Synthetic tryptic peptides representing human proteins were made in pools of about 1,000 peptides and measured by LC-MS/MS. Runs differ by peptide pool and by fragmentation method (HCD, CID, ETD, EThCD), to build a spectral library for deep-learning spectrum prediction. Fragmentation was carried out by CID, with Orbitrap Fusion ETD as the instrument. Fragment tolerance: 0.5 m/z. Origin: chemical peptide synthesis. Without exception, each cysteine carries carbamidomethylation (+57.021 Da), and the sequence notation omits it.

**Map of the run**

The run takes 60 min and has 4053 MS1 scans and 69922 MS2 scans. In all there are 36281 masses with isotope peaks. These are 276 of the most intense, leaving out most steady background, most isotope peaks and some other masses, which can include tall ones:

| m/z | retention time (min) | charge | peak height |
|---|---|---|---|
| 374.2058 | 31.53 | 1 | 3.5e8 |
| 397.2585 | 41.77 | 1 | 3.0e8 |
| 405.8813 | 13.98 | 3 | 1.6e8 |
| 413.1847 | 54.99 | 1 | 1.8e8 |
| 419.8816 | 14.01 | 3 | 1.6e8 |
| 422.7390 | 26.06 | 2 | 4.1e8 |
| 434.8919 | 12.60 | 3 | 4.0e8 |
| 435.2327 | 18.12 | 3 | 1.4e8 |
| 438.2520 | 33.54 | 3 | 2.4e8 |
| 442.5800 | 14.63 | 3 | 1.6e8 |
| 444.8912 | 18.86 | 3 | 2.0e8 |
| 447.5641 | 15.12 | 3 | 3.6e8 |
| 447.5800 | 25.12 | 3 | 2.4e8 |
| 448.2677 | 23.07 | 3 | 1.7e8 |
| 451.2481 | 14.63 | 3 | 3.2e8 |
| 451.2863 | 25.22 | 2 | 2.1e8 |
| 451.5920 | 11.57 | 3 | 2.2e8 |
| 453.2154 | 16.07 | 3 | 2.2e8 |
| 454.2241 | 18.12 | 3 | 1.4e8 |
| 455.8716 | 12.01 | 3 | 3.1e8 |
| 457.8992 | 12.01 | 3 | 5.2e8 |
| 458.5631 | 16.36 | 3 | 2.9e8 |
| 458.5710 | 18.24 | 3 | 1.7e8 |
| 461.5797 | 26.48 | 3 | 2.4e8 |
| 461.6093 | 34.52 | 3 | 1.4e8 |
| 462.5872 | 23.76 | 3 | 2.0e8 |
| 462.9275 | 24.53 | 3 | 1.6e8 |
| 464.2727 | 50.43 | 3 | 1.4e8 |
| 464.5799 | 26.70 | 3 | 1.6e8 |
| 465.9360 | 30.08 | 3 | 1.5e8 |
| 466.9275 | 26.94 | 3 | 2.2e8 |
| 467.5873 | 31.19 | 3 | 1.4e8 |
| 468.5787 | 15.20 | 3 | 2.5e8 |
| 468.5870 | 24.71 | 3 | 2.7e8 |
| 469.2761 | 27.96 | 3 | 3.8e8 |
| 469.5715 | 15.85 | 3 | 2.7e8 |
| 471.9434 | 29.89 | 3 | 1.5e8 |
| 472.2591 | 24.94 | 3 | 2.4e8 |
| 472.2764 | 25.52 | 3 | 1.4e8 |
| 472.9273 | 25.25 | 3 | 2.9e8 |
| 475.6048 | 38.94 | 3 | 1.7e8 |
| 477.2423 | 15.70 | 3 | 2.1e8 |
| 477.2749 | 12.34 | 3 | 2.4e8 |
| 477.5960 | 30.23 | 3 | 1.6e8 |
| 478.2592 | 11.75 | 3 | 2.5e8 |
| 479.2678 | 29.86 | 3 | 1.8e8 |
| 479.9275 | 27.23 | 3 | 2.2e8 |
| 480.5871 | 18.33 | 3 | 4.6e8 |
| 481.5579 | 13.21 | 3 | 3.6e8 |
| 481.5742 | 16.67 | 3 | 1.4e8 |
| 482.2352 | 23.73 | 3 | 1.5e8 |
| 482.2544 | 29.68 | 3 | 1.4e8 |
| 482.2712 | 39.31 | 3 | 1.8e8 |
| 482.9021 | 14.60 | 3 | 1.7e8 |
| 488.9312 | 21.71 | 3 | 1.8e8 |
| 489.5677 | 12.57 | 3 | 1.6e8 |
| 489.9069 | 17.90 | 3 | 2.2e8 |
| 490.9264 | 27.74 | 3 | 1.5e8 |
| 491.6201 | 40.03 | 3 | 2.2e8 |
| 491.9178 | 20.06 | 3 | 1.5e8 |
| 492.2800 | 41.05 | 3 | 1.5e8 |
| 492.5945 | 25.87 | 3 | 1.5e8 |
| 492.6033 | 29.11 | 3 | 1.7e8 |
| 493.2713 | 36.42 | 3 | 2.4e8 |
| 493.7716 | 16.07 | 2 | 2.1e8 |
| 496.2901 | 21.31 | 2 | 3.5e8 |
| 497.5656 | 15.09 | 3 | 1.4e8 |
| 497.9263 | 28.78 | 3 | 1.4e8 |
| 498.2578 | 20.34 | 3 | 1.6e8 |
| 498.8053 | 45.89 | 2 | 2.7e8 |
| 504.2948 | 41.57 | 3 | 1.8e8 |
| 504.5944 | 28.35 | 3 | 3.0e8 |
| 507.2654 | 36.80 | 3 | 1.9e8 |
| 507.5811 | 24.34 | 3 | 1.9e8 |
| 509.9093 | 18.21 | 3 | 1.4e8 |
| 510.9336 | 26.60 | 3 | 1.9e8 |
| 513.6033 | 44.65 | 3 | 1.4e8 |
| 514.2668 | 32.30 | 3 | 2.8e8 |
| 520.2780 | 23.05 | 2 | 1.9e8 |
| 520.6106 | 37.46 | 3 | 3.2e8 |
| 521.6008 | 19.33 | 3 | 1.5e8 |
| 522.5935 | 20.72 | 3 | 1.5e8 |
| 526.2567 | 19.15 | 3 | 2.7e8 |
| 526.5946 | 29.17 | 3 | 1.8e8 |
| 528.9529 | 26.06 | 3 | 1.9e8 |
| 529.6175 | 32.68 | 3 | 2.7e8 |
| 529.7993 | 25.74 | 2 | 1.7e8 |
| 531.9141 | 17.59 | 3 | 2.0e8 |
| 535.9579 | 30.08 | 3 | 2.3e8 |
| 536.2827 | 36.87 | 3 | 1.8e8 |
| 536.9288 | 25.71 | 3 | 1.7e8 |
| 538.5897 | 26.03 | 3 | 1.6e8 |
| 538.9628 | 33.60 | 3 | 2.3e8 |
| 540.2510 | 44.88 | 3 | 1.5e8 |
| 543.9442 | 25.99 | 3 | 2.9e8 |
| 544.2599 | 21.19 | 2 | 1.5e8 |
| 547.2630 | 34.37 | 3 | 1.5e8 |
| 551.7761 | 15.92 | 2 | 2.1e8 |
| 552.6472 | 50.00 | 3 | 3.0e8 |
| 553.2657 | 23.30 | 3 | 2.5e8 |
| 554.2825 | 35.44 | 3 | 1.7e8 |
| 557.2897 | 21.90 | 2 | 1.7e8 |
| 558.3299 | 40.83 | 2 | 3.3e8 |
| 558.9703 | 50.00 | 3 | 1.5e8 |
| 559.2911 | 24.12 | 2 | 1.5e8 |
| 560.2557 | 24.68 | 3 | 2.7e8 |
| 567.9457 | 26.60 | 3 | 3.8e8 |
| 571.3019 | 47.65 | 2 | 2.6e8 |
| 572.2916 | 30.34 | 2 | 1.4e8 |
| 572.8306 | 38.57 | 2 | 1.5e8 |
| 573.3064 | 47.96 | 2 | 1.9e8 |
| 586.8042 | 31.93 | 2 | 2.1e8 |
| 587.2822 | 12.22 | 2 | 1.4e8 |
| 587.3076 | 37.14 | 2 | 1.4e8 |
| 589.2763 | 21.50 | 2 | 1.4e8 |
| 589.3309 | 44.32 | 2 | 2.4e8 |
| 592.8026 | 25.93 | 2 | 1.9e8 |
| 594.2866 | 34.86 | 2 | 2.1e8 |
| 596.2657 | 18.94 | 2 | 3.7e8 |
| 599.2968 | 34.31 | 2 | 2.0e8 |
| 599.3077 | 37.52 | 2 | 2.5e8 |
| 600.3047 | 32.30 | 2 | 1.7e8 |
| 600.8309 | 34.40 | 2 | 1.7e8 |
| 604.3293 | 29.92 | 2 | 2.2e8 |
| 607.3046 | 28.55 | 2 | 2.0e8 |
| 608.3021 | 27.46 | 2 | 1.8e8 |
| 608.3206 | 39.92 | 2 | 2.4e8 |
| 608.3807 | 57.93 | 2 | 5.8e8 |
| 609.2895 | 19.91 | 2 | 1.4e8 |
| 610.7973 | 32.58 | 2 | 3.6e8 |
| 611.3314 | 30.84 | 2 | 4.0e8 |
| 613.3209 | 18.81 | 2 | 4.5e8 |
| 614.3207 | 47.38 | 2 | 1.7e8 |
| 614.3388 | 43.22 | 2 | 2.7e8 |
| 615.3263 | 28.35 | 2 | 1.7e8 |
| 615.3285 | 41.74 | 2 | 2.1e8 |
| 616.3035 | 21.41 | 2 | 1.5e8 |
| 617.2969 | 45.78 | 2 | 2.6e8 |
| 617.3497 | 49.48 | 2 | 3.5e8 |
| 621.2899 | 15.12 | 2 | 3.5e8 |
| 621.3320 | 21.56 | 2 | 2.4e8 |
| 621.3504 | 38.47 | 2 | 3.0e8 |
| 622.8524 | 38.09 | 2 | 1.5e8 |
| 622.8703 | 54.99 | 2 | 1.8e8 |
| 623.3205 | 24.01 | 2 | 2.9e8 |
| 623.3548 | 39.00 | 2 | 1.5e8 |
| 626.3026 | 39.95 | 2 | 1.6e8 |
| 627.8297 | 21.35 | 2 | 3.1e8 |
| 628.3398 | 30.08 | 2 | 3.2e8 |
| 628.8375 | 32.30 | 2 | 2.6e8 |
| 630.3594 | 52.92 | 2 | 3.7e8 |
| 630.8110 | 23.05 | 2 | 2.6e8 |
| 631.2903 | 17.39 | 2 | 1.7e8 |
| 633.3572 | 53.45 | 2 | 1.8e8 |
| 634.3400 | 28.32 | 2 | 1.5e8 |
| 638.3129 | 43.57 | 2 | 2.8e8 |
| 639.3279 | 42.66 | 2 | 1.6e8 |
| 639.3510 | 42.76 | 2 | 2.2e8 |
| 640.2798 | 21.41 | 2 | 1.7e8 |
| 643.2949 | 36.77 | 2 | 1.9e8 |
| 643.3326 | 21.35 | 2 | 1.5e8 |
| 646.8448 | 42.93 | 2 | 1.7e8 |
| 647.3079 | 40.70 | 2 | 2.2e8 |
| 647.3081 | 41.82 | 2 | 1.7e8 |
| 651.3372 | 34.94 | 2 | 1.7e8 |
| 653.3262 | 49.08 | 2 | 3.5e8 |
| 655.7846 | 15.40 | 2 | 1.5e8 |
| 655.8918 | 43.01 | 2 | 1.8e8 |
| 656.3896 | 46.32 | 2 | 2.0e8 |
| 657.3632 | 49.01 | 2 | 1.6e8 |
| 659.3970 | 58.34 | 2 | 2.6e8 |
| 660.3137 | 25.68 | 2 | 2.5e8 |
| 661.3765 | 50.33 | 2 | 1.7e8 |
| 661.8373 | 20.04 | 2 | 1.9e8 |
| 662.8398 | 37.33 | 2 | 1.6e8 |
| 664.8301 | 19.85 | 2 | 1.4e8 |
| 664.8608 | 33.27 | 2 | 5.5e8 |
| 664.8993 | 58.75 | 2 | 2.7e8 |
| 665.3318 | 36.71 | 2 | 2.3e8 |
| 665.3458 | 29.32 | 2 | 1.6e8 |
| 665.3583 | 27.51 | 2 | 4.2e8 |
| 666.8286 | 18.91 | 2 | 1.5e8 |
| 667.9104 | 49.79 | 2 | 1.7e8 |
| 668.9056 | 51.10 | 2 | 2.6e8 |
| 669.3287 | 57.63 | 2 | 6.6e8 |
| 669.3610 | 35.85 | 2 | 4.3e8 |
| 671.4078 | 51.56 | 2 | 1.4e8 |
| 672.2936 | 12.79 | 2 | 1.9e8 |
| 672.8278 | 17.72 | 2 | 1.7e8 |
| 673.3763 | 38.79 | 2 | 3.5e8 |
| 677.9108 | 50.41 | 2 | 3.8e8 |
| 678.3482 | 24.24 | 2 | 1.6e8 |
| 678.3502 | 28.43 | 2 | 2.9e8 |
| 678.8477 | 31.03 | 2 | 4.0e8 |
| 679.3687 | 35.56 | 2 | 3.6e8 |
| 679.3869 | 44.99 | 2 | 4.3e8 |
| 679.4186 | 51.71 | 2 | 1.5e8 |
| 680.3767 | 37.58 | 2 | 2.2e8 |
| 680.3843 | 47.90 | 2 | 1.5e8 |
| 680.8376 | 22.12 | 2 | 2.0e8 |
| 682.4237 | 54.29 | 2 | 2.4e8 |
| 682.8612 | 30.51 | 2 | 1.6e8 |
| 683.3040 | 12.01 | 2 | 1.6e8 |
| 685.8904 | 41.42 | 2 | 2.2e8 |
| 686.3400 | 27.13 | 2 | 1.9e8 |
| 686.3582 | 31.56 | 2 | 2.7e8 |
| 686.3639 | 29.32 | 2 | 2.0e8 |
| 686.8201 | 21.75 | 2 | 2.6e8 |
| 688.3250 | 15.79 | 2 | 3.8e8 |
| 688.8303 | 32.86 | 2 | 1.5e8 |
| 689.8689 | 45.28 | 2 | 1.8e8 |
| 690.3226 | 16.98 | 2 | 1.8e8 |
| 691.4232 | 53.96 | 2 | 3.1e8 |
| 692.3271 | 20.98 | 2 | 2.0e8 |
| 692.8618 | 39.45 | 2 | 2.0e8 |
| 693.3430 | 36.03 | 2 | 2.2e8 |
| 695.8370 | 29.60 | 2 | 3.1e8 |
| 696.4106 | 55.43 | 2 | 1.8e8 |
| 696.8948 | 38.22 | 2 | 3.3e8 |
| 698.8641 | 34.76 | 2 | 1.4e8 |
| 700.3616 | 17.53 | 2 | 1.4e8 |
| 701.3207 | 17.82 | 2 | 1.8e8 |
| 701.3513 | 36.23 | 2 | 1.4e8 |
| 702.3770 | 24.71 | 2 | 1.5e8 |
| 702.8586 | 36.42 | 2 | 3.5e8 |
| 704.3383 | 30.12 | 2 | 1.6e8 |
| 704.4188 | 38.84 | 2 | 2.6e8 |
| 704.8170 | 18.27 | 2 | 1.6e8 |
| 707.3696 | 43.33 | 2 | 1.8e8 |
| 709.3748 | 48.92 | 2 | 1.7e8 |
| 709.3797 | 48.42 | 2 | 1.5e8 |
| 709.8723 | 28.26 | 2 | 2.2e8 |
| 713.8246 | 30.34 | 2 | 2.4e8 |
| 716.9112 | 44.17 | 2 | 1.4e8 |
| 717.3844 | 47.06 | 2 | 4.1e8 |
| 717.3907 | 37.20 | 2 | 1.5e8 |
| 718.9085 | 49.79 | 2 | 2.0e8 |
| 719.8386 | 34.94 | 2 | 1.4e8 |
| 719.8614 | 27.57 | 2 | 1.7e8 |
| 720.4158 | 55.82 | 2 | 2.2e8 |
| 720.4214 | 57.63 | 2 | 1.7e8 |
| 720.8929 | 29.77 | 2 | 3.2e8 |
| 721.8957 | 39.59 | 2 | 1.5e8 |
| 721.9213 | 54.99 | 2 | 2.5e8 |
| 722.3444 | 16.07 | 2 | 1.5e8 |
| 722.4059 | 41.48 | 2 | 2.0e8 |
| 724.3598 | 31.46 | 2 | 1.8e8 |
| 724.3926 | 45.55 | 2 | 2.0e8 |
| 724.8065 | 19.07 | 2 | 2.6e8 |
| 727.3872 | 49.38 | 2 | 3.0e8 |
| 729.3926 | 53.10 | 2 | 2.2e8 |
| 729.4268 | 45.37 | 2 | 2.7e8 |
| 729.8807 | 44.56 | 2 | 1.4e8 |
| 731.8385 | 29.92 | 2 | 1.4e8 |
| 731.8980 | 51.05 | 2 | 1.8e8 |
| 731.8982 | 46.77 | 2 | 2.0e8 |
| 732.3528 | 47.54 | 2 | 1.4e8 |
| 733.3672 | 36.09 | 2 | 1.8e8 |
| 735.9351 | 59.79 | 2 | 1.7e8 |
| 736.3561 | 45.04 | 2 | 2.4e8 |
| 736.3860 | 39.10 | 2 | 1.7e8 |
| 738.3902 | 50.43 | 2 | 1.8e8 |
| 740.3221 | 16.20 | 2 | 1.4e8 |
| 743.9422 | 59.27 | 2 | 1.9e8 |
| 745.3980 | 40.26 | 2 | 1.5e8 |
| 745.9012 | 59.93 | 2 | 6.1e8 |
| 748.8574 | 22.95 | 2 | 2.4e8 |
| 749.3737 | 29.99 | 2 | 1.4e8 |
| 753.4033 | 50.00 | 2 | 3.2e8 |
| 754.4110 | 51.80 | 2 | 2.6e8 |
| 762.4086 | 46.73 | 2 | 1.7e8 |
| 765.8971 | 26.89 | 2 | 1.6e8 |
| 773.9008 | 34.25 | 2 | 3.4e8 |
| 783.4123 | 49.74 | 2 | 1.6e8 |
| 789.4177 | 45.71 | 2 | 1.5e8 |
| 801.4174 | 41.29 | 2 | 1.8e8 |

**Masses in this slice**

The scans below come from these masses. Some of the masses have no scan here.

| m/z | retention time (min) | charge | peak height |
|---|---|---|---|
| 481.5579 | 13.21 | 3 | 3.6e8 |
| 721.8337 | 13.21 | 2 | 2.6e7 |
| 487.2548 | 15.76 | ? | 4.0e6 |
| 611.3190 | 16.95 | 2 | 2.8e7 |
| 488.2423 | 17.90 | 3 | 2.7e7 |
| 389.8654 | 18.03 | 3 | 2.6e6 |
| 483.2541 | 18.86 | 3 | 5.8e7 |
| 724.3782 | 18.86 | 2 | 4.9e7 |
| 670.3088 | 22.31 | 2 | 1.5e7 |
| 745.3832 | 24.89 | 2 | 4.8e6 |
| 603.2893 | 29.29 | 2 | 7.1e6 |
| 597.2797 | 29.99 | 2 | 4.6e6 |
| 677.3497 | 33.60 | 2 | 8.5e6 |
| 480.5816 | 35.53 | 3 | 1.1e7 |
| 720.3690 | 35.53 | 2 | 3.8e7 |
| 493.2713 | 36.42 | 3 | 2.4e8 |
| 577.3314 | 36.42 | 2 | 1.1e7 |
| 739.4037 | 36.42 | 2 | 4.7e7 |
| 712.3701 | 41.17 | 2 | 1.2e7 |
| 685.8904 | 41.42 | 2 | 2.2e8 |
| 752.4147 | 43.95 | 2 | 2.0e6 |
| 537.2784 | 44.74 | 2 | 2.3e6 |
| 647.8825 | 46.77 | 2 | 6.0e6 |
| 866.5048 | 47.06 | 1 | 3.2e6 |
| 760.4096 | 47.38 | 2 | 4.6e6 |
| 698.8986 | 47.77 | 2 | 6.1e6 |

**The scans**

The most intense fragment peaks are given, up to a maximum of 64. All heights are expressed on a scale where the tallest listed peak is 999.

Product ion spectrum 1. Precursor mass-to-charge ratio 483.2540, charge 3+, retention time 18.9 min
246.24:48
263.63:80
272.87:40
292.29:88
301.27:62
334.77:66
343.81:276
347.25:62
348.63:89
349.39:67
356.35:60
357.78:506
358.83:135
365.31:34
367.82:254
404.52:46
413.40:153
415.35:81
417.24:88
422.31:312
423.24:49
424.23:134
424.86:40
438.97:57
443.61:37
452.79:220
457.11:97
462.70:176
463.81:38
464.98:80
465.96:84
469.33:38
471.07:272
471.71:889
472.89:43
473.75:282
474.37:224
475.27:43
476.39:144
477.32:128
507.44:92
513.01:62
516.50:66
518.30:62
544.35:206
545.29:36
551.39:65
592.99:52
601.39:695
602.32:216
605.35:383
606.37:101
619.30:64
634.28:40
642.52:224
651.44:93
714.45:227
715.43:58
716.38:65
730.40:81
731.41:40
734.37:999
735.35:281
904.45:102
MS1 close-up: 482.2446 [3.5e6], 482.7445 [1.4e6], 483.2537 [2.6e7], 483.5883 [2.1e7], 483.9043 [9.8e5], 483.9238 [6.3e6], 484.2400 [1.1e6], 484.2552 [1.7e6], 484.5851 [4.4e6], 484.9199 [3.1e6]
Putative peptide: RAQTSGIEEETVK
Match confidence: 0.99
Explained peaks: 246.24: y(2) +VK; 347.25: y(3) +T; 476.39: y(4) +E; 605.35: y(5) +E; 734.37: y(6) +E; 367.82: y(6)^2+; 424.23: y(7)^2+ +I; 904.45: y(8) +G; 452.79: y(8)^2+; 356.35: b(3) +RAQ; 544.35: b(5) +TS; 601.39: b(6) +G; 301.27: b(6)^2+; 714.45: b(7) +I; 357.78: b(7)^2+; 422.31: b(8)^2+ +E; 551.39: b(10)^2+ +EE; 651.44: b(12)^2+ +TV; 716.38: y(6)-H2O; 292.29: b(6)-H2O^2+; 413.40: b(8)-H2O^2+; 642.52: b(12)-H2O^2+; 545.29: b(5) M+1; 602.32: b(6) M+1; 606.37: y(5) M+1; 715.43: b(7) M+1; 735.35: y(6) M+1

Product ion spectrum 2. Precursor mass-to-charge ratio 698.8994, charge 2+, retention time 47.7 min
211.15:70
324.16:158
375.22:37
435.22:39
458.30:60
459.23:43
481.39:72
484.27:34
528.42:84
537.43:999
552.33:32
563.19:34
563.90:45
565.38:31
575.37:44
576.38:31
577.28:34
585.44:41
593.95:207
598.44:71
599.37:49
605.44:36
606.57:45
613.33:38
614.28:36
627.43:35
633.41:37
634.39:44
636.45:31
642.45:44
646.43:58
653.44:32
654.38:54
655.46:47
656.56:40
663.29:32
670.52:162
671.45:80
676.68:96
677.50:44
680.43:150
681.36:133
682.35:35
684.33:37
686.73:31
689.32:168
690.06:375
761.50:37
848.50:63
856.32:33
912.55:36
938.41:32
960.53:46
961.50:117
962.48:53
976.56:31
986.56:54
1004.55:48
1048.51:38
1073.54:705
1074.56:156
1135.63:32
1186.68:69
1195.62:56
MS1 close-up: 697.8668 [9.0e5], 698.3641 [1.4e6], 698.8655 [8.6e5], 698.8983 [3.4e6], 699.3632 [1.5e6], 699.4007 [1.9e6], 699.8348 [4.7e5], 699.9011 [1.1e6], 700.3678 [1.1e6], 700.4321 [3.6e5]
Putative peptide: (+26)-LALPQSDASLLSR
Match confidence: 0.75
Explained peaks: 375.22: y(3) +LSR; 575.37: y(5) +SL; 646.43: y(6) +A; 761.50: y(7) +D; 848.50: y(8) +S; 976.56: y(9) +Q; 1073.54: y(10) +P; 537.43: y(10)^2+; 1186.68: y(11) +L; 593.95: y(11)^2+; 211.15: b(2) +(+26)-LA; 324.16: b(3) +L; 636.45: b(6) +PQS; 1135.63: b(11); 528.42: y(10)-H2O^2+; 1004.55: b(10)-H2O; 690.06: precursor-H2O^2+; 1074.56: y(10) M+1

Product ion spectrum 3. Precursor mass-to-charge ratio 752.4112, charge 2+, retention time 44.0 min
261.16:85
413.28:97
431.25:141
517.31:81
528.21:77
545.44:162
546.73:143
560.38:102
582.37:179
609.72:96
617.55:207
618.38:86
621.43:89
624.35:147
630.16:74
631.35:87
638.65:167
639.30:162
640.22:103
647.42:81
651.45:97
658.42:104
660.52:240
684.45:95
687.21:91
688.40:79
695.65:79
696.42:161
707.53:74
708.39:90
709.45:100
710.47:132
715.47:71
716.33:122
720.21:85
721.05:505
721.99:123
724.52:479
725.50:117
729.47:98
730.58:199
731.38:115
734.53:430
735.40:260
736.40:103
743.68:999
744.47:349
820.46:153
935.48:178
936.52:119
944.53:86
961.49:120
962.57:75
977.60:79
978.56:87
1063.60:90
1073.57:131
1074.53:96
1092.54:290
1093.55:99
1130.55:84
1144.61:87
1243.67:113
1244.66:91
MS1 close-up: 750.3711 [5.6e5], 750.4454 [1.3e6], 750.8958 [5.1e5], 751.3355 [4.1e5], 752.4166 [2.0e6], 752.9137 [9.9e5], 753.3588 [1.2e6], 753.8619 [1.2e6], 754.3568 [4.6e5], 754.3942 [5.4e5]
Putative peptide: no peptide assigned

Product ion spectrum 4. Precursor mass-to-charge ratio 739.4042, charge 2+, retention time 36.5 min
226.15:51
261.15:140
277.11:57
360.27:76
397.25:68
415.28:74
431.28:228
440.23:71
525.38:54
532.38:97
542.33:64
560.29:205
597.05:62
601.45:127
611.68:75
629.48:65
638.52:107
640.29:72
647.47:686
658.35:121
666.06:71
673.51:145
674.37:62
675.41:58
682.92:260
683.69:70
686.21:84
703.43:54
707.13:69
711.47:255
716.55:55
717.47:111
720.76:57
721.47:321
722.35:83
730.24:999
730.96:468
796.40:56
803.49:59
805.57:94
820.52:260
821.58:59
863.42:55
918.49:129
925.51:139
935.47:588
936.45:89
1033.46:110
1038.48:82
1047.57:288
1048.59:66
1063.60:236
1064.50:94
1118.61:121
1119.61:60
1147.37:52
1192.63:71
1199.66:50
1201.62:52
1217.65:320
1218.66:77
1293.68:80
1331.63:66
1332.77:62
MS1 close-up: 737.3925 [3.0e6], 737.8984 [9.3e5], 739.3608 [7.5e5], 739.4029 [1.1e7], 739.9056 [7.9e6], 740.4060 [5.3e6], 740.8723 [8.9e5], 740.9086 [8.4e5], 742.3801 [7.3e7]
Putative peptide: IATEKDFLEAVNK
Match confidence: 0.99
Explained peaks: 261.15: y(2) +NK; 360.27: y(3) +V; 431.28: y(4) +A; 560.29: y(5) +E; 673.51: y(6) +L; 820.52: y(7) +F; 935.47: y(8) +D; 1063.60: y(9) +K; 532.38: y(9)^2+; 1192.63: y(10) +E; 597.05: y(10)^2+; 1293.68: y(11) +T; 647.47: y(11)^2+; 682.92: y(12)^2+ +A; 415.28: b(4); 658.35: b(6) +KD; 805.57: b(7) +F; 918.49: b(8) +L; 1047.57: b(9) +E; 1118.61: b(10) +A; 1217.65: b(11) +V; 1331.63: b(12) +N; 542.33: y(5)-H2O; 803.49: y(7)-NH3; 638.52: y(11)-H2O^2+; 397.25: b(4)-H2O; 525.38: b(5)-H2O; 640.29: b(6)-H2O; 1199.66: b(11)-H2O; 730.24: precursor-H2O^2+; 674.37: y(6) M+1; 821.58: y(7) M+1; 936.45: y(8) M+1; 1048.59: b(9) M+1; 1064.50: y(9) M+1; 1119.61: b(10) M+1; 1218.66: b(11) M+1; 1332.77: b(12) M+1

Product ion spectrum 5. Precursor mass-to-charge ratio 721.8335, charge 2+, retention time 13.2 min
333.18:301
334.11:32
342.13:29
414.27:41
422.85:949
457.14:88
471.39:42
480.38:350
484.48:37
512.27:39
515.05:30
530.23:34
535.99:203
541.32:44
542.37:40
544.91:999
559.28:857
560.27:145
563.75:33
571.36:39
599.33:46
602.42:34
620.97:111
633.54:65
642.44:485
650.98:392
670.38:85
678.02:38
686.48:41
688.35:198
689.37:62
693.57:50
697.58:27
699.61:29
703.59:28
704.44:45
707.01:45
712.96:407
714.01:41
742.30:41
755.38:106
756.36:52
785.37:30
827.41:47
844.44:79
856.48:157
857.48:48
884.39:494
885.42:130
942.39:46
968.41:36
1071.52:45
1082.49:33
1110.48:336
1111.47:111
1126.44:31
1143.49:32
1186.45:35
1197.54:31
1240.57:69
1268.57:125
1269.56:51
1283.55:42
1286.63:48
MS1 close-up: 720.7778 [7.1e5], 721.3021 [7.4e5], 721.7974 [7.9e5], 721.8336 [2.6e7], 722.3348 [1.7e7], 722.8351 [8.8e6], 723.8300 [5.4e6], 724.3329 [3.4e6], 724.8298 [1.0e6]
Putative peptide: AAPDEDREPESAR
Match confidence: 0.99
Explained peaks: 333.18: y(3) +SAR; 559.28: y(5) +PE; 688.35: y(6) +E; 844.44: y(7) +R; 422.85: y(7)^2+; 480.38: y(8)^2+ +D; 544.91: y(9)^2+ +E; 602.42: y(10)^2+ +D; 650.98: y(11)^2+ +P; 686.48: y(12)^2+ +A; 599.33: b(6); 755.38: b(7) +R; 884.39: b(8) +E; 1110.48: b(10) +PE; 1197.54: b(11) +S; 1268.57: b(12) +A; 541.32: y(5)-H2O; 670.38: y(6)-H2O; 827.41: y(7)-NH3; 942.39: y(8)-NH3; 1071.52: y(9)-NH3; 535.99: y(9)-H2O^2+; 1186.45: y(10)-NH3; 1283.55: y(11)-NH3; 856.48: a(8); 1082.49: a(10); 1240.57: a(12); 712.96: precursor-H2O^2+; 560.27: y(5) M+1; 689.37: y(6) M+1; 756.36: b(7) M+1; 885.42: b(8) M+1; 1111.47: b(10) M+1; 1269.56: b(12) M+1

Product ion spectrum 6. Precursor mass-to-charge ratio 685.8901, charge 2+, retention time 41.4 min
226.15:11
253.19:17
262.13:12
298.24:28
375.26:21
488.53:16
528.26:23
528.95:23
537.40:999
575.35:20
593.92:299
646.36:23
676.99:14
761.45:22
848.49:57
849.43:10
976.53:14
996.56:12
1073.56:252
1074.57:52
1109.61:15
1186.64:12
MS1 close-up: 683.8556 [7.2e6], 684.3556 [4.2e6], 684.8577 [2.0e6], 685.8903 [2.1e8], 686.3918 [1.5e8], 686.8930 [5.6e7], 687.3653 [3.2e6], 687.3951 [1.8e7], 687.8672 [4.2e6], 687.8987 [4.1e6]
Putative peptide: LALPQSDASLLSR
Match confidence: 0.99
Explained peaks: 262.13: y(2) +SR; 375.26: y(3) +L; 575.35: y(5) +SL; 646.36: y(6) +A; 761.45: y(7) +D; 848.49: y(8) +S; 1073.56: y(10) +PQ; 537.40: y(10)^2+; 593.92: y(11)^2+ +L; 298.24: b(3) +LAL; 996.56: b(10); 1109.61: b(11) +L; 528.26: y(10)-H2O^2+; 849.43: y(8) M+1; 1074.57: y(10) M+1

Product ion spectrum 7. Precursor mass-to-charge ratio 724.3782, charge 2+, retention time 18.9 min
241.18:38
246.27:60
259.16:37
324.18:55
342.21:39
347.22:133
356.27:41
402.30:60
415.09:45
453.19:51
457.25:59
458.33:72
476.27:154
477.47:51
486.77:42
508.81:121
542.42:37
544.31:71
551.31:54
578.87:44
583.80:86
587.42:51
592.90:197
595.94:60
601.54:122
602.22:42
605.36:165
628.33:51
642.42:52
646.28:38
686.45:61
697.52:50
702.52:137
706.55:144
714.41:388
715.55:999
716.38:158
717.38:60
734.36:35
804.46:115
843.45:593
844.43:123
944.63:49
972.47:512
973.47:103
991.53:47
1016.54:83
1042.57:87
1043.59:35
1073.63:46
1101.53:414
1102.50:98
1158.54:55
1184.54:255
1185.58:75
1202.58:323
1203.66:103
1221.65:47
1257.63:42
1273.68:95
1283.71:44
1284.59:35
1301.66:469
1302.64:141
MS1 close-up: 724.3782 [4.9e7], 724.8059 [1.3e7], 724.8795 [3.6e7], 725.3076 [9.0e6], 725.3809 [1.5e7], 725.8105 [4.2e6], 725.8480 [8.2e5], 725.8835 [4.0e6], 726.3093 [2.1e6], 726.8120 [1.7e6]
The same neutral mass as scan 1, at another charge and at about the same time. Recurring here: that scan's b(3), b(5), b(7), y(2), y(3), y(4), y(5) and y(6).
Putative peptide: RAQTSGIEEETVK
Match confidence: 0.99
Explained peaks: 246.27: y(2) +VK; 347.22: y(3) +T; 476.27: y(4) +E; 605.36: y(5) +E; 734.36: y(6) +E; 991.53: y(9) +SGI; 646.28: y(12)^2+ +AQT; 356.27: b(3) +RAQ; 457.25: b(4) +T; 544.31: b(5) +S; 714.41: b(7) +GI; 843.45: b(8) +E; 972.47: b(9) +E; 1101.53: b(10) +E; 1202.58: b(11) +T; 1301.66: b(12) +V; 458.33: y(4)-H2O; 587.42: y(5)-H2O; 697.52: b(7)-NH3; 1184.54: b(11)-H2O; 592.90: b(11)-H2O^2+; 1283.71: b(12)-H2O; 686.45: a(7); 1073.63: a(10); 1273.68: y(12)-H2O or a(12); 715.55: precursor-H2O^2+; 844.43: b(8) M+1; 1102.50: b(10) M+1; 1203.66: b(11) M+1; 1302.64: b(12) M+1

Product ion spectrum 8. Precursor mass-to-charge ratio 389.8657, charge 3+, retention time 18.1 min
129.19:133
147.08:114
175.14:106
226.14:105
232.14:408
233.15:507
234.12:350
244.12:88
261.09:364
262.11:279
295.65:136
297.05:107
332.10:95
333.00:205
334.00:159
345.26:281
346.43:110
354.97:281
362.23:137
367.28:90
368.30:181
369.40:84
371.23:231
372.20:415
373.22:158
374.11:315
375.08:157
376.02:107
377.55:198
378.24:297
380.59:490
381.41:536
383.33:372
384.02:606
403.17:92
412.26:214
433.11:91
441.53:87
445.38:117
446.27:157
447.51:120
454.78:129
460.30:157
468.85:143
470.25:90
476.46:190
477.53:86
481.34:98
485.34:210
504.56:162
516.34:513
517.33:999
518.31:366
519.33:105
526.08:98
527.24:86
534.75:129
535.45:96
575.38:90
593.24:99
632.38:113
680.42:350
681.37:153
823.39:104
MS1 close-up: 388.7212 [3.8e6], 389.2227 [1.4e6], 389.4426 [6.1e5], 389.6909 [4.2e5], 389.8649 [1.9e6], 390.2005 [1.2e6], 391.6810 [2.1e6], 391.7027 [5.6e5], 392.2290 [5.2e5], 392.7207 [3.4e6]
Putative peptide: VVHAGEDDLGR
Match confidence: 0.99
Explained peaks: 175.14: y(1) +R; 232.14: y(2) +G; 345.26: y(3) +L; 460.30: y(4) +D; 381.41: y(7)^2+ +GED; 485.34: y(9)^2+ +HA; 534.75: y(10)^2+ +V; 593.24: b(6); 354.97: b(7)^2+ +D; 823.39: b(8) +D; 412.26: b(8)^2+; 468.85: b(9)^2+ +L; 575.38: y(5) or b(6)-H2O; 384.02: precursor-H2O^3+

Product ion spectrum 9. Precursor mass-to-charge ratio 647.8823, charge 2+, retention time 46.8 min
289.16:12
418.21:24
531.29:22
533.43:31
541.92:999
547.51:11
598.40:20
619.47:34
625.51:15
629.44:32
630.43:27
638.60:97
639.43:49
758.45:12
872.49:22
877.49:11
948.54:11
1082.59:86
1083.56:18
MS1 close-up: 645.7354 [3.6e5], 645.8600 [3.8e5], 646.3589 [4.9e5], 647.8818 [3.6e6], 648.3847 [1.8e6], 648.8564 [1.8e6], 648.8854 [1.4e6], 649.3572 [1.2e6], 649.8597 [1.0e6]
Putative peptide: LPVLNNLLENR
Match confidence: 0.75
Competing matches: LVPLNNLLENR (prob. 0.10)
These differ by one swap of neighbours.
Explained peaks (best match): 289.16: y(2) +NR; 418.21: y(3) +E; 531.29: y(4) +L; 758.45: y(6) +NL; 872.49: y(7) +N; 877.49: b(8); 638.60: precursor-H2O^2+

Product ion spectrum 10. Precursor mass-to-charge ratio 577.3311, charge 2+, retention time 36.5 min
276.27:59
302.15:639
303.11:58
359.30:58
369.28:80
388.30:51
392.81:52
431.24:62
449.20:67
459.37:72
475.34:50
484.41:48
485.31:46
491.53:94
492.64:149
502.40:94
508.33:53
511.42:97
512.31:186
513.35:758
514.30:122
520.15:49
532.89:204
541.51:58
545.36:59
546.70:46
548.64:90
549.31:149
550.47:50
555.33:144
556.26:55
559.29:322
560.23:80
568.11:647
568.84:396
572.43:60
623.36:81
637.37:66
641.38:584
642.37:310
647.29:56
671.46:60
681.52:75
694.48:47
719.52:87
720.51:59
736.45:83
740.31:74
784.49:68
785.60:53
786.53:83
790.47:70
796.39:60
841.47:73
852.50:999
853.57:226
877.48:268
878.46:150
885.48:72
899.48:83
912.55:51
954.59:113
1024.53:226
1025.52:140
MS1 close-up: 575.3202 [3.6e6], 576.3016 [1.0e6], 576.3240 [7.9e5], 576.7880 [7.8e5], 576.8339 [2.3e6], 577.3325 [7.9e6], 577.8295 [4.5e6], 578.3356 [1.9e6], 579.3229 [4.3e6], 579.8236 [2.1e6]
Putative peptide: KITGIEPLPGE
Match confidence: 0.99
Explained peaks: 302.15: y(3) +PGE; 512.31: y(5) +PL; 641.38: y(6) +E; 912.55: y(9) +TGI; 1025.52: y(10) +I; 513.35: b(5); 852.50: b(8) +EPL; 623.36: y(6)-H2O; 736.45: y(7)-H2O; 568.11: precursor-H2O^2+; 514.30: b(5) M+1; 853.57: b(8) M+1

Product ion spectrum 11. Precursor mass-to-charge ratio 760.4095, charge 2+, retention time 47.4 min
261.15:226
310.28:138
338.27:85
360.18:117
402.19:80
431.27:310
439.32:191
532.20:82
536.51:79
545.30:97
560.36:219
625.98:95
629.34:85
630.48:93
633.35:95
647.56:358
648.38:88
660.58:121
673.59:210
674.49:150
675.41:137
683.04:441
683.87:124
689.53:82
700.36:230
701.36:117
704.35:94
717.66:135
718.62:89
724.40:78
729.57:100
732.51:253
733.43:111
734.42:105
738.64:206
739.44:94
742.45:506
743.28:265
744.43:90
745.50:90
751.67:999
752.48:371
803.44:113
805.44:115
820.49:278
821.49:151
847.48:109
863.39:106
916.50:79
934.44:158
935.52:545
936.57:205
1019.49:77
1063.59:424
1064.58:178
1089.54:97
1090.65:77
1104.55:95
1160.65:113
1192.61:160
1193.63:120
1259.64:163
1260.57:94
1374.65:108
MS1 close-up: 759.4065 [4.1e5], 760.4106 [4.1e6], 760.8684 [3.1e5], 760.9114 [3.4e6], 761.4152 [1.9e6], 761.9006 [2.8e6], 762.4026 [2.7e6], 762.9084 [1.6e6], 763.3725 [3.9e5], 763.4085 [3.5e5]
Against scan 4, this peptide measures about 42.01 Da heavier. Recurring here: scan 4's y(4), y(5), y(7), y(8), y(9), y(10), y(11)^2+ and y(12)^2+. Shifted by that mass: that scan's b(6) to 700.36, b(7) to 847.48, b(9) to 1089.54, b(10) to 1160.65, b(11) to 1259.64.
Putative peptide: (ac)-IATEKDFLEAVNK
Match confidence: 0.85
Explained peaks: 261.15: y(2) +NK; 360.18: y(3) +V; 431.27: y(4) +A; 560.36: y(5) +E; 820.49: y(7) +FL; 935.52: y(8) +D; 1063.59: y(9) +K; 1192.61: y(10) +E; 647.56: y(11)^2+ +T; 683.04: y(12)^2+ +A; 700.36: b(6); 847.48: b(7) +F; 1089.54: b(9) +LE; 545.30: b(9)^2+; 1160.65: b(10) +A; 1259.64: b(11) +V; 630.48: b(11)^2+; 803.44: y(7)-NH3; 310.28: b(3)-H2O; 439.32: b(4)-H2O; 536.51: b(9)-H2O^2+; 751.67: precursor-H2O^2+; 701.36: b(6) M+1; 821.49: y(7) M+1; 936.57: y(8) M+1; 1064.58: y(9) M+1; 1090.65: b(9) M+1; 1193.63: y(10) M+1; 1260.57: b(11) M+1

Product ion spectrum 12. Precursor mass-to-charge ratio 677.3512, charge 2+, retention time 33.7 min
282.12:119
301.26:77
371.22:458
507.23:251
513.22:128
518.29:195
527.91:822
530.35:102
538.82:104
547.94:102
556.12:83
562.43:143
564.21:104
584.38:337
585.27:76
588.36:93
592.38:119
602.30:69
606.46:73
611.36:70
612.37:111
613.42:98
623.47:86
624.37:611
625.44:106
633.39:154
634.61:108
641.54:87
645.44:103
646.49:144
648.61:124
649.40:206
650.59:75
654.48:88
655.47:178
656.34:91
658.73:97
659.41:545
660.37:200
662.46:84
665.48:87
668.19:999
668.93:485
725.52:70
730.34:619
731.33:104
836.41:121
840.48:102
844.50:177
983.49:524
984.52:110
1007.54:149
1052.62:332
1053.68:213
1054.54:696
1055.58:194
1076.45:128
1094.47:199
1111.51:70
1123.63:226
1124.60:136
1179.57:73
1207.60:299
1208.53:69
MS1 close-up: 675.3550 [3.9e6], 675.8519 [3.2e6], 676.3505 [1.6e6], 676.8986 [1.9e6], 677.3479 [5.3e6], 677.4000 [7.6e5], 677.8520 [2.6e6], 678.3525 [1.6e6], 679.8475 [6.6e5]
Putative peptide: RVDFPDGGYSLK
Match confidence: 0.99
Explained peaks: 624.37: y(6); 836.41: y(8) +PD; 983.49: y(9) +F; 371.22: b(3) +RVD; 518.29: b(4) +F; 730.34: b(6) +PD; 844.50: b(8) +GG; 1007.54: b(9) +Y; 1094.47: b(10) +S; 547.94: b(10)^2+; 1207.60: b(11) +L; 606.46: y(6)-H2O; 1076.45: b(10)-H2O; 668.19: precursor-H2O^2+; 625.44: y(6) M+1; 731.33: b(6) M+1; 984.52: y(9) M+1; 1208.53: b(11) M+1

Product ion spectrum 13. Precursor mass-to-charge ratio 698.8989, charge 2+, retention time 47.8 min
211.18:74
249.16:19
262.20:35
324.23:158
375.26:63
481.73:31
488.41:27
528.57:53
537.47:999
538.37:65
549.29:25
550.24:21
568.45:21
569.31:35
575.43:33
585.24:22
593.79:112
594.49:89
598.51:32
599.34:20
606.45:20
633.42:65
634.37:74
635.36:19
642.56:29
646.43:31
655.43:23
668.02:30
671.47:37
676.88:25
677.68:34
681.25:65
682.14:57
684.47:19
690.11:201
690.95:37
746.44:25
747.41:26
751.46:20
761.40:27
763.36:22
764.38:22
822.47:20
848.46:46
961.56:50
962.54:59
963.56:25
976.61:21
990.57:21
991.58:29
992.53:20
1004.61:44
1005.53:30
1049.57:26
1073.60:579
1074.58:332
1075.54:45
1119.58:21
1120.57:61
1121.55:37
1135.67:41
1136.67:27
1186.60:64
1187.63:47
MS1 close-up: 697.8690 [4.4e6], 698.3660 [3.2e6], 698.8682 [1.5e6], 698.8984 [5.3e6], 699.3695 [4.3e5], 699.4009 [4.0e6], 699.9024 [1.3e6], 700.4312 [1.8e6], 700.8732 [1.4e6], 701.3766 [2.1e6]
Relative to scan 6, this peptide measures about 26.02 Da heavier. Shared peaks include scan 6's y(3), y(5), y(6), y(7), y(8), y(10), y(10)^2+ and y(11)^2+. Shifted by that mass: scan 6's b(3) to 324.23, b(11) to 1135.67.
Putative peptide: (+26)-LALPQSDASLLSR
Match confidence: 0.80
Explained peaks: 262.20: y(2) +SR; 375.26: y(3) +L; 488.41: y(4) +L; 575.43: y(5) +S; 646.43: y(6) +A; 761.40: y(7) +D; 848.46: y(8) +S; 976.61: y(9) +Q; 1073.60: y(10) +P; 537.47: y(10)^2+; 1186.60: y(11) +L; 593.79: y(11)^2+; 211.18: b(2) +(+26)-LA; 324.23: b(3) +L; 549.29: b(5) +PQ; 751.46: b(7) +SD; 822.47: b(8) +A; 1135.67: b(11) +SLL; 1004.61: b(10)-H2O; 690.11: precursor-H2O^2+; 1074.58: y(10) M+1; 1136.67: b(11) M+1; 1187.63: y(11) M+1

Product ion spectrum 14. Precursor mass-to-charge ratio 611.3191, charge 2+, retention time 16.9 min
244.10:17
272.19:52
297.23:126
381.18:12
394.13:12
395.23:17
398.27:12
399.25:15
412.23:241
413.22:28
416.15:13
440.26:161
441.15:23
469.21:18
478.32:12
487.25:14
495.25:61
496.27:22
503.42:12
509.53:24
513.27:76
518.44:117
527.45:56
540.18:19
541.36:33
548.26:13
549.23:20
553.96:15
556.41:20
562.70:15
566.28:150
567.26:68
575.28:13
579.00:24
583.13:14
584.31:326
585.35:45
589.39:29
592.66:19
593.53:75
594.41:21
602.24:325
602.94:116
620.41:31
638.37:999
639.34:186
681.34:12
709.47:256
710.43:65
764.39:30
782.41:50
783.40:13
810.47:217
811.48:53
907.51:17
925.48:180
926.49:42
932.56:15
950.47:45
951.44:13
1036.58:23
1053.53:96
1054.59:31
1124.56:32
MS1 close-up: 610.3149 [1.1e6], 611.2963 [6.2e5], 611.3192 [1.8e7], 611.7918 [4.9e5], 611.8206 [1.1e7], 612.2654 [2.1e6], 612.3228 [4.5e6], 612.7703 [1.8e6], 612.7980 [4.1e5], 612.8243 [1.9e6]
Putative peptide: PAQDTAPTPAPR
Match confidence: 0.99
Explained peaks: 272.19: y(2) +PR; 440.26: y(4) +PA; 541.36: y(5) +T; 638.37: y(6) +P; 709.47: y(7) +A; 810.47: y(8) +T; 925.48: y(9) +D; 1053.53: y(10) +Q; 527.45: y(10)^2+; 1124.56: y(11) +A; 297.23: b(3) +PAQ; 412.23: b(4) +D; 513.27: b(5) +T; 584.31: b(6) +A; 681.34: b(7) +P; 782.41: b(8) +T; 950.47: b(10) +PA; 620.41: y(6)-H2O; 1036.58: y(10)-NH3; 518.44: y(10)-H2O^2+; 495.25: b(5)-H2O; 566.28: b(6)-H2O; 764.39: b(8)-H2O; 602.24: precursor-H2O^2+; 413.22: b(4) M+1; 441.15: y(4) M+1; 585.35: b(6) M+1; 639.34: y(6) M+1; 710.43: y(7) M+1; 783.40: b(8) M+1; 811.48: y(8) M+1; 926.49: y(9) M+1; 951.44: b(10) M+1; 1054.59: y(10) M+1

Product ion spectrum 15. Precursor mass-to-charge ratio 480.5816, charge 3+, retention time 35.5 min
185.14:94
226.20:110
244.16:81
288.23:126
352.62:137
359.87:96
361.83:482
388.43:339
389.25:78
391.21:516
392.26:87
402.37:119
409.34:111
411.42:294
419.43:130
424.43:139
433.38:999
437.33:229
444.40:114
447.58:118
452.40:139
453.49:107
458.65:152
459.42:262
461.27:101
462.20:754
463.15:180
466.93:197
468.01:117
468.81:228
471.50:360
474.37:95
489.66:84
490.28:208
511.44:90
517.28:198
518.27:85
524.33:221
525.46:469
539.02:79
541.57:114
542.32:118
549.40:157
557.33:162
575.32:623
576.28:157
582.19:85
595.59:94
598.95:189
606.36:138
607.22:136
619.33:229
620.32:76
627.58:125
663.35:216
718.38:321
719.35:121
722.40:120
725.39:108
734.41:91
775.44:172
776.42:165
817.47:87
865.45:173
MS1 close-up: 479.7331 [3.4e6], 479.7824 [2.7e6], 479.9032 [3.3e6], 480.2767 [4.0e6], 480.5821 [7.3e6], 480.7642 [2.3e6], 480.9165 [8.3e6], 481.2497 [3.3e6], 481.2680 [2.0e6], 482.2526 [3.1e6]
Putative peptide: DKVFEVM(ox)LATDR
Match confidence: 0.99
Explained peaks: 391.21: y(3) +TDR; 462.20: y(4) +A; 575.32: y(5) +L; 722.40: y(6) +M(ox); 361.83: y(6)^2+; 411.42: y(7)^2+ +V; 549.40: y(9)^2+ +FE; 598.95: y(10)^2+ +V; 663.35: y(11)^2+ +K; 244.16: b(2) +DK; 490.28: b(4) +VF; 619.33: b(5) +E; 718.38: b(6) +V; 359.87: b(6)^2+; 865.45: b(7) +M(ox); 433.38: b(7)^2+; 489.66: b(8)^2+ +L; 525.46: b(9)^2+ +A; 557.33: y(5)-H2O; 392.26: y(3) M+1; 463.15: y(4) M+1; 576.28: y(5) M+1; 620.32: b(5) M+1; 719.35: b(6) M+1

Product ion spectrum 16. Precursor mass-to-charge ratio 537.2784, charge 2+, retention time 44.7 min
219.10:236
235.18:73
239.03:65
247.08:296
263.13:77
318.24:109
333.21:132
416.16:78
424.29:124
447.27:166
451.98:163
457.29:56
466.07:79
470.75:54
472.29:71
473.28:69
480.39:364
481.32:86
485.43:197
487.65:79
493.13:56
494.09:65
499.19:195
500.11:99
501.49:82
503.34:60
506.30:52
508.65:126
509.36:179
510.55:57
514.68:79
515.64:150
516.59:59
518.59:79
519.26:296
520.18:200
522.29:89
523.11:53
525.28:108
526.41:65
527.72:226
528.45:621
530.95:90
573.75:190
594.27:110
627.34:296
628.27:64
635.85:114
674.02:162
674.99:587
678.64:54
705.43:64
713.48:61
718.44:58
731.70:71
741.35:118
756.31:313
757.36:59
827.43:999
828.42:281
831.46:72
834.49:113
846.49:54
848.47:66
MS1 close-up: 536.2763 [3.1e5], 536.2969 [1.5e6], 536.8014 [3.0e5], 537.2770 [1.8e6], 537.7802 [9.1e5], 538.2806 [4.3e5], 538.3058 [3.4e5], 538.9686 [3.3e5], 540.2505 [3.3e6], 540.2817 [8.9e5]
Putative peptide: VFAEFFSAR
Match confidence: 0.99
Explained peaks: 333.21: y(3) +SAR; 480.39: y(4) +F; 627.34: y(5) +F; 756.31: y(6) +E; 827.43: y(7) +A; 247.08: b(2) +VF; 318.24: b(3) +A; 447.27: b(4) +E; 594.27: b(5) +F; 741.35: b(6) +F; 219.10: a(2); 528.45: precursor-H2O^2+; 481.32: y(4) M+1; 628.27: y(5) M+1; 757.36: y(6) M+1

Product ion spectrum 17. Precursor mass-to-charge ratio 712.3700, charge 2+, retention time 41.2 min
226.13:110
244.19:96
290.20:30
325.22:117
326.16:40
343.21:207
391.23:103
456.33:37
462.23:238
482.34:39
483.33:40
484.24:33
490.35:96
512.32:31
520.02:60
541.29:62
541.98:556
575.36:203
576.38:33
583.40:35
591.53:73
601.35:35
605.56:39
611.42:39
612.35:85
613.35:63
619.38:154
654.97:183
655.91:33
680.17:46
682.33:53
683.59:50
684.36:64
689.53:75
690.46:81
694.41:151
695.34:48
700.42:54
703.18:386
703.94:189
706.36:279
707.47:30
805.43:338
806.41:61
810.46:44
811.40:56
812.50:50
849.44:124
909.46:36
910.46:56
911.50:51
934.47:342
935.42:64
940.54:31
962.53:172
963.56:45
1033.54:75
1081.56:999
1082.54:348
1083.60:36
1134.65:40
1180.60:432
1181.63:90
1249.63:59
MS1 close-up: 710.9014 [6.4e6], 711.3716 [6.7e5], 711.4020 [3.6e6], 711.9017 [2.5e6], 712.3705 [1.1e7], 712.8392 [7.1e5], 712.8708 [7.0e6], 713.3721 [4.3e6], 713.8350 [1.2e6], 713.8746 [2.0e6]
Against scan 15, the neutral mass is about 16.00 Da lighter. Shared peaks include scan 15's b(2), b(4), b(5), y(3), y(4) and y(5). Moved by the same mass, divided by the ion's charge: that scan's b(7) to 849.44, y(6) to 706.36, y(9)^2+ to 541.29, y(11)^2+ to 654.97.
Putative peptide: DKVFEVMLATDR
Match confidence: 0.99
Explained peaks: 290.20: y(2) +DR; 391.23: y(3) +T; 462.23: y(4) +A; 575.36: y(5) +L; 706.36: y(6) +M; 805.43: y(7) +V; 934.47: y(8) +E; 1081.56: y(9) +F; 541.29: y(9)^2+; 1180.60: y(10) +V; 654.97: y(11)^2+ +K; 244.19: b(2) +DK; 343.21: b(3) +V; 490.35: b(4) +F; 619.38: b(5) +E; 849.44: b(7) +VM; 962.53: b(8) +L; 1033.54: b(9) +A; 1134.65: b(10) +T; 1249.63: b(11) +D; 226.13: b(2)-H2O; 325.22: b(3)-H2O; 601.35: b(5)-H2O; 700.42: b(6)-H2O; 690.46: a(6); 703.18: precursor-H2O^2+; 576.38: y(5) M+1; 707.47: y(6) M+1; 806.41: y(7) M+1; 935.42: y(8) M+1; 963.56: b(8) M+1; 1082.54: y(9) M+1; 1181.63: y(10) M+1

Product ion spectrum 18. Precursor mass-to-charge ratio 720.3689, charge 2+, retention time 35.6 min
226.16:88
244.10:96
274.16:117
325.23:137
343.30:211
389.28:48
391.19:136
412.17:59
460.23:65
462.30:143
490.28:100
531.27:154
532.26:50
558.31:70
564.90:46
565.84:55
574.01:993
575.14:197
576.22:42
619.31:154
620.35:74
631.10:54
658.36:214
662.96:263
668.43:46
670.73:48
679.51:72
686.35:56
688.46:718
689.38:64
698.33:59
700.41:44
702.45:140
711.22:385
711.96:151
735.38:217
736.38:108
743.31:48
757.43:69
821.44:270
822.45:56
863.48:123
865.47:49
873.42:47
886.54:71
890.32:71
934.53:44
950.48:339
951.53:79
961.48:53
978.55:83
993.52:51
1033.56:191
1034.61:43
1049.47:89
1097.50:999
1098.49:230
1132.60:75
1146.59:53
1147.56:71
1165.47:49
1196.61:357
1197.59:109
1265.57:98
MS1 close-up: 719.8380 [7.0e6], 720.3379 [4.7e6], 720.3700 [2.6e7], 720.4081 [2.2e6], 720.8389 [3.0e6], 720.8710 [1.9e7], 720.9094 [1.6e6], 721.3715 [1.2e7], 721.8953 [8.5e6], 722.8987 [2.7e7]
Same neutral mass as scan 15, at another charge and at about the same time. Shared peaks include that scan's b(2), b(4), b(5), b(7), y(3) and y(11)^2+.
Putative peptide: DKVFEVM(ox)LATDR
Match confidence: 0.99
Explained peaks: 391.19: y(3) +TDR; 821.44: y(7); 950.48: y(8) +E; 1097.50: y(9) +F; 1196.61: y(10) +V; 662.96: y(11)^2+ +K; 244.10: b(2) +DK; 343.30: b(3) +V; 490.28: b(4) +F; 619.31: b(5) +E; 865.47: b(7) +VM(ox); 978.55: b(8) +L; 1049.47: b(9) +A; 1265.57: b(11) +TD; 558.31: y(5)-NH3; 226.16: b(2)-H2O; 325.23: b(3)-H2O; 700.41: b(6)-H2O; 961.48: b(8)-NH3; 1132.60: b(10)-H2O; 462.30: y(4) or a(4); 711.22: precursor-H2O^2+; 620.35: b(5) M+1; 822.45: y(7) M+1; 951.53: y(8) M+1; 1098.49: y(9) M+1; 1197.59: y(10) M+1

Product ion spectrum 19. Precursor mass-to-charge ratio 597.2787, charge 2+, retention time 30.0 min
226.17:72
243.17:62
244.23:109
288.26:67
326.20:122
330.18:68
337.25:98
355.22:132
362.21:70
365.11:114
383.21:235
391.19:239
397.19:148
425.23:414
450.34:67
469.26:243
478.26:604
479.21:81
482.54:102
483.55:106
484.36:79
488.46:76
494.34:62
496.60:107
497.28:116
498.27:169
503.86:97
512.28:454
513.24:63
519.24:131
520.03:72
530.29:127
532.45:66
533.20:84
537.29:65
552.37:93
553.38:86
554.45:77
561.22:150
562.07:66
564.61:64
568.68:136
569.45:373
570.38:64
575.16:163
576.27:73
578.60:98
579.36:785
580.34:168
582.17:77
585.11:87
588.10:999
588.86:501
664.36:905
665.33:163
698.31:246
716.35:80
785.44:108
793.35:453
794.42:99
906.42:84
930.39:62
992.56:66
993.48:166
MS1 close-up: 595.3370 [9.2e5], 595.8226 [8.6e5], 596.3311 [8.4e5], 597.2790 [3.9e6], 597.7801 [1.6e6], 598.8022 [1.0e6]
Putative peptide: EASLEWSSER
Match confidence: 0.99
Explained peaks: 391.19: y(3) +SER; 478.26: y(4) +S; 664.36: y(5) +W; 793.35: y(6) +E; 397.19: y(6)^2+; 906.42: y(7) +L; 993.48: y(8) +S; 497.28: y(8)^2+; 288.26: b(3) +EAS; 530.29: b(5) +LE; 716.35: b(6) +W; 383.21: b(4)-H2O; 512.28: b(5)-H2O; 698.31: b(6)-H2O; 785.44: b(7)-H2O; 588.10: precursor-H2O^2+; 479.21: y(4) M+1; 513.24: b(5)-H2O M+1; 665.33: y(5) M+1; 794.42: y(6) M+1

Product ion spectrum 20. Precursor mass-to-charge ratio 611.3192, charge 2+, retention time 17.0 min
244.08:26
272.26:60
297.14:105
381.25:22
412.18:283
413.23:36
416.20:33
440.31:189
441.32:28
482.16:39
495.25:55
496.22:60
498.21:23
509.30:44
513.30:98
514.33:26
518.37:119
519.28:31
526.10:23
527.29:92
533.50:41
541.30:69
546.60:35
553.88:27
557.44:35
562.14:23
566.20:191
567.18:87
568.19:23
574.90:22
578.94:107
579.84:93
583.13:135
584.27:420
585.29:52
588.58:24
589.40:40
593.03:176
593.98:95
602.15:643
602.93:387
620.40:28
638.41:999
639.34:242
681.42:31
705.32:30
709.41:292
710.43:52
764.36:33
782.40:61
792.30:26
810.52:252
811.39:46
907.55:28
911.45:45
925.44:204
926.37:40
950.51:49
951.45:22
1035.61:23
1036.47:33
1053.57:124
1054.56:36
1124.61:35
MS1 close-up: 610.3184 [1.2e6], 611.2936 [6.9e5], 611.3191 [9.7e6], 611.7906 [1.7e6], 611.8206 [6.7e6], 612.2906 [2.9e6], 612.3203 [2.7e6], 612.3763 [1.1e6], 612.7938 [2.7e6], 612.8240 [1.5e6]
The same precursor as scan 14 and at about the same time. Recurring here: that scan's y(5), y(6), y(7), y(8), y(9), y(10), y(10)^2+ and y(11).
Putative peptide: PAQDTAPTPAPR
Match confidence: 0.99
Explained peaks: 272.26: y(2) +PR; 440.31: y(4) +PA; 541.30: y(5) +T; 638.41: y(6) +P; 709.41: y(7) +A; 810.52: y(8) +T; 925.44: y(9) +D; 1053.57: y(10) +Q; 527.29: y(10)^2+; 1124.61: y(11) +A; 297.14: b(3) +PAQ; 412.18: b(4) +D; 513.30: b(5) +T; 584.27: b(6) +A; 681.42: b(7) +P; 782.40: b(8) +T; 950.51: b(10) +PA; 620.40: y(6)-H2O; 907.55: y(9)-H2O; 1035.61: y(10)-H2O; 1036.47: y(10)-NH3; 518.37: y(10)-H2O^2+; 495.25: b(5)-H2O; 496.22: b(5)-NH3; 566.20: b(6)-H2O; 764.36: b(8)-H2O; 602.15: precursor-H2O^2+; 413.23: b(4) M+1; 441.32: y(4) M+1; 514.33: b(5) M+1; 567.18: b(6)-H2O M+1; 585.29: b(6) M+1; 639.34: y(6) M+1; 710.43: y(7) M+1; 811.39: y(8) M+1; 926.37: y(9) M+1; 951.45: b(10) M+1; 1054.56: y(10) M+1

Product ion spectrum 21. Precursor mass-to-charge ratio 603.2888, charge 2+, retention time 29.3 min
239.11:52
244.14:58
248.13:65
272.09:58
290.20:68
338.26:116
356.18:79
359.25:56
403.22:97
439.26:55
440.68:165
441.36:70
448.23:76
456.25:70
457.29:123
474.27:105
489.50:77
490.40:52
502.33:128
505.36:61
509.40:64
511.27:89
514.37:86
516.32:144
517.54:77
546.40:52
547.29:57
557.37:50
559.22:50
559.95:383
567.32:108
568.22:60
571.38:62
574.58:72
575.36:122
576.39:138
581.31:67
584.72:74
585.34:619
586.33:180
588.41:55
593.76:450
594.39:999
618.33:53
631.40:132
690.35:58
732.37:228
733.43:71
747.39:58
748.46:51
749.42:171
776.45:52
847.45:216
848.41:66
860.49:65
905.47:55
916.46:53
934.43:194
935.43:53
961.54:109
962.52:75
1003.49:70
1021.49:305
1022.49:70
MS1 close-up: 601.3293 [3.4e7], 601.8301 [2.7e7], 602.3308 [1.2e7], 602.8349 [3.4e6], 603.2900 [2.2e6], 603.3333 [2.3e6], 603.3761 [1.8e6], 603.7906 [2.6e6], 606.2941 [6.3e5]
Putative peptide: SPSSDTDLLDR
Match confidence: 0.99
Explained peaks: 290.20: y(2) +DR; 403.22: y(3) +L; 516.32: y(4) +L; 631.40: y(5) +D; 732.37: y(6) +T; 847.45: y(7) +D; 934.43: y(8) +S; 1021.49: y(9) +S; 511.27: y(9)^2+; 559.95: y(10)^2+ +P; 272.09: b(3) +SPS; 359.25: b(4) +S; 474.27: b(5) +D; 575.36: b(6) +T; 690.35: b(7) +D; 502.33: y(9)-H2O^2+; 456.25: b(5)-H2O; 244.14: a(3); 547.29: a(6); 594.39: precursor-H2O^2+; 733.43: y(6) M+1; 848.41: y(7) M+1; 935.43: y(8) M+1; 1022.49: y(9) M+1

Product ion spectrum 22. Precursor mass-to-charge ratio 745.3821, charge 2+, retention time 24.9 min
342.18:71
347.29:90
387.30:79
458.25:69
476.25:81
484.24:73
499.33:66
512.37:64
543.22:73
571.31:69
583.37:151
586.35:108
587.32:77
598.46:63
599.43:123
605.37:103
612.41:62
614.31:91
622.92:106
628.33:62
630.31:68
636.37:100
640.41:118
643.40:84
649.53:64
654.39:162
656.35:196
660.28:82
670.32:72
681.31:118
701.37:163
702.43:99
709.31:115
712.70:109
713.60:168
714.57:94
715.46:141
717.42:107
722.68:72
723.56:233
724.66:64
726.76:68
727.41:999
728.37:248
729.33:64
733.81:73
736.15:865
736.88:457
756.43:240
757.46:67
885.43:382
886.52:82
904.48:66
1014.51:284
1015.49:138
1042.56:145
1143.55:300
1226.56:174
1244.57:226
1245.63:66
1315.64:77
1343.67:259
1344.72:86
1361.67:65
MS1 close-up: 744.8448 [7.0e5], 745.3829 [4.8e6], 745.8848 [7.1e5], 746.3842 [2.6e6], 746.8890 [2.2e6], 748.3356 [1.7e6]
Putative peptide: (ac)-RAQTSGIEEETVK
Match confidence: 0.40
Explained peaks: 347.29: y(3) +TVK; 476.25: y(4) +E; 605.37: y(5) +E; 904.48: y(8) +GIE; 499.33: b(4); 586.35: b(5) +S; 643.40: b(6) +G; 756.43: b(7) +I; 885.43: b(8) +E; 1014.51: b(9) +E; 1143.55: b(10) +E; 1244.57: b(11) +T; 622.92: b(11)^2+; 1343.67: b(12) +V; 458.25: y(4)-H2O; 717.42: y(6)-NH3; 1226.56: b(11)-H2O; 1315.64: a(12); 736.15: precursor-H2O^2+; 757.46: b(7) M+1; 1015.49: b(9) M+1; 1245.63: b(11) M+1; 1344.72: b(12) M+1

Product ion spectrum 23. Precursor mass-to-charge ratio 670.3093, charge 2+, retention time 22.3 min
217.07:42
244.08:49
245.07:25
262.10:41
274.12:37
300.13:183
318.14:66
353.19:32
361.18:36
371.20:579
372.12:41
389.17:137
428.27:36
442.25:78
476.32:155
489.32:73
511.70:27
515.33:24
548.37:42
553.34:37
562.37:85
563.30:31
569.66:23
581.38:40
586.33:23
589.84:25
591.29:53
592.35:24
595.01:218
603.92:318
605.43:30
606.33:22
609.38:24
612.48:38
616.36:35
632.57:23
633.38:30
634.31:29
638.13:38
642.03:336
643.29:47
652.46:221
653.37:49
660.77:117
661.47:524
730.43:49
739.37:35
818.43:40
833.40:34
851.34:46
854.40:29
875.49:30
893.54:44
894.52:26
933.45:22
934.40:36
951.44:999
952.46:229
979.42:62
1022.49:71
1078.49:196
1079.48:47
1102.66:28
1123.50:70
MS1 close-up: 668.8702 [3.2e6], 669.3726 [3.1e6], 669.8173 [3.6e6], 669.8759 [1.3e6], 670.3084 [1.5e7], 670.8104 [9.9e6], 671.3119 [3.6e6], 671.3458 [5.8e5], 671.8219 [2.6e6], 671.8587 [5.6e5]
Putative peptide: SETAPDSYKVQD
Match confidence: 0.99
Explained peaks: 262.10: y(2) +QD; 489.32: y(4) +KV; 652.46: y(5) +Y; 739.37: y(6) +S; 854.40: y(7) +D; 951.44: y(8) +P; 476.32: y(8)^2+; 1022.49: y(9) +A; 511.70: y(9)^2+; 1123.50: y(10) +T; 562.37: y(10)^2+; 217.07: b(2) +SE; 318.14: b(3) +T; 389.17: b(4) +A; 851.34: b(8); 979.42: b(9) +K; 1078.49: b(10) +V; 603.92: b(11)^2+ +Q; 244.08: y(2)-H2O; 933.45: y(8)-H2O; 934.40: y(8)-NH3; 300.13: b(3)-H2O; 371.20: b(4)-H2O; 833.40: b(8)-H2O; 595.01: b(11)-H2O^2+; 661.47: precursor-H2O^2+; 372.12: b(4)-H2O M+1; 653.37: y(5) M+1; 952.46: y(8) M+1; 1079.48: b(10) M+1

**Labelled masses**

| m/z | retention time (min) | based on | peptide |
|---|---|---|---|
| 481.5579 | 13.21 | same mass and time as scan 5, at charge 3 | AAPDEDREPESAR |
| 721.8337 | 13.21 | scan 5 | AAPDEDREPESAR |
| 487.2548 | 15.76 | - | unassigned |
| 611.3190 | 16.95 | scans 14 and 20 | PAQDTAPTPAPR |
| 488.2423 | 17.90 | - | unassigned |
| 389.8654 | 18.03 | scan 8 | VVHAGEDDLGR |
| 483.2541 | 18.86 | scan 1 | RAQTSGIEEETVK |
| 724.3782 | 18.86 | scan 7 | RAQTSGIEEETVK |
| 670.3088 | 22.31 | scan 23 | SETAPDSYKVQD |
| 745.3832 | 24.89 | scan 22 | (ac)-RAQTSGIEEETVK (only a guess) |
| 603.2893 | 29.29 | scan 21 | SPSSDTDLLDR |
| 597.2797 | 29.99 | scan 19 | EASLEWSSER |
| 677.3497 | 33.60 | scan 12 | RVDFPDGGYSLK |
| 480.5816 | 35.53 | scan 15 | DKVFEVM(ox)LATDR |
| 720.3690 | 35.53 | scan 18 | DKVFEVM(ox)LATDR |
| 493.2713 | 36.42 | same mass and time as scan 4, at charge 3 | IATEKDFLEAVNK |
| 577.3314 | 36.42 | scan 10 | KITGIEPLPGE |
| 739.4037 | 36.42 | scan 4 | IATEKDFLEAVNK |
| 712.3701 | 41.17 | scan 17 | DKVFEVMLATDR |
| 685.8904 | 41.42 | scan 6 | LALPQSDASLLSR |
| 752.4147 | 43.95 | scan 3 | unassigned |
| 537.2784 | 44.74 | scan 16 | VFAEFFSAR |
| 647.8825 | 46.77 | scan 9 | LPVLNNLLENR (uncertain) |
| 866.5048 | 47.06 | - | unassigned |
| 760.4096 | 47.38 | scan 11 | (ac)-IATEKDFLEAVNK |
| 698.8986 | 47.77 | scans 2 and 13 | (+26)-LALPQSDASLLSR (uncertain) |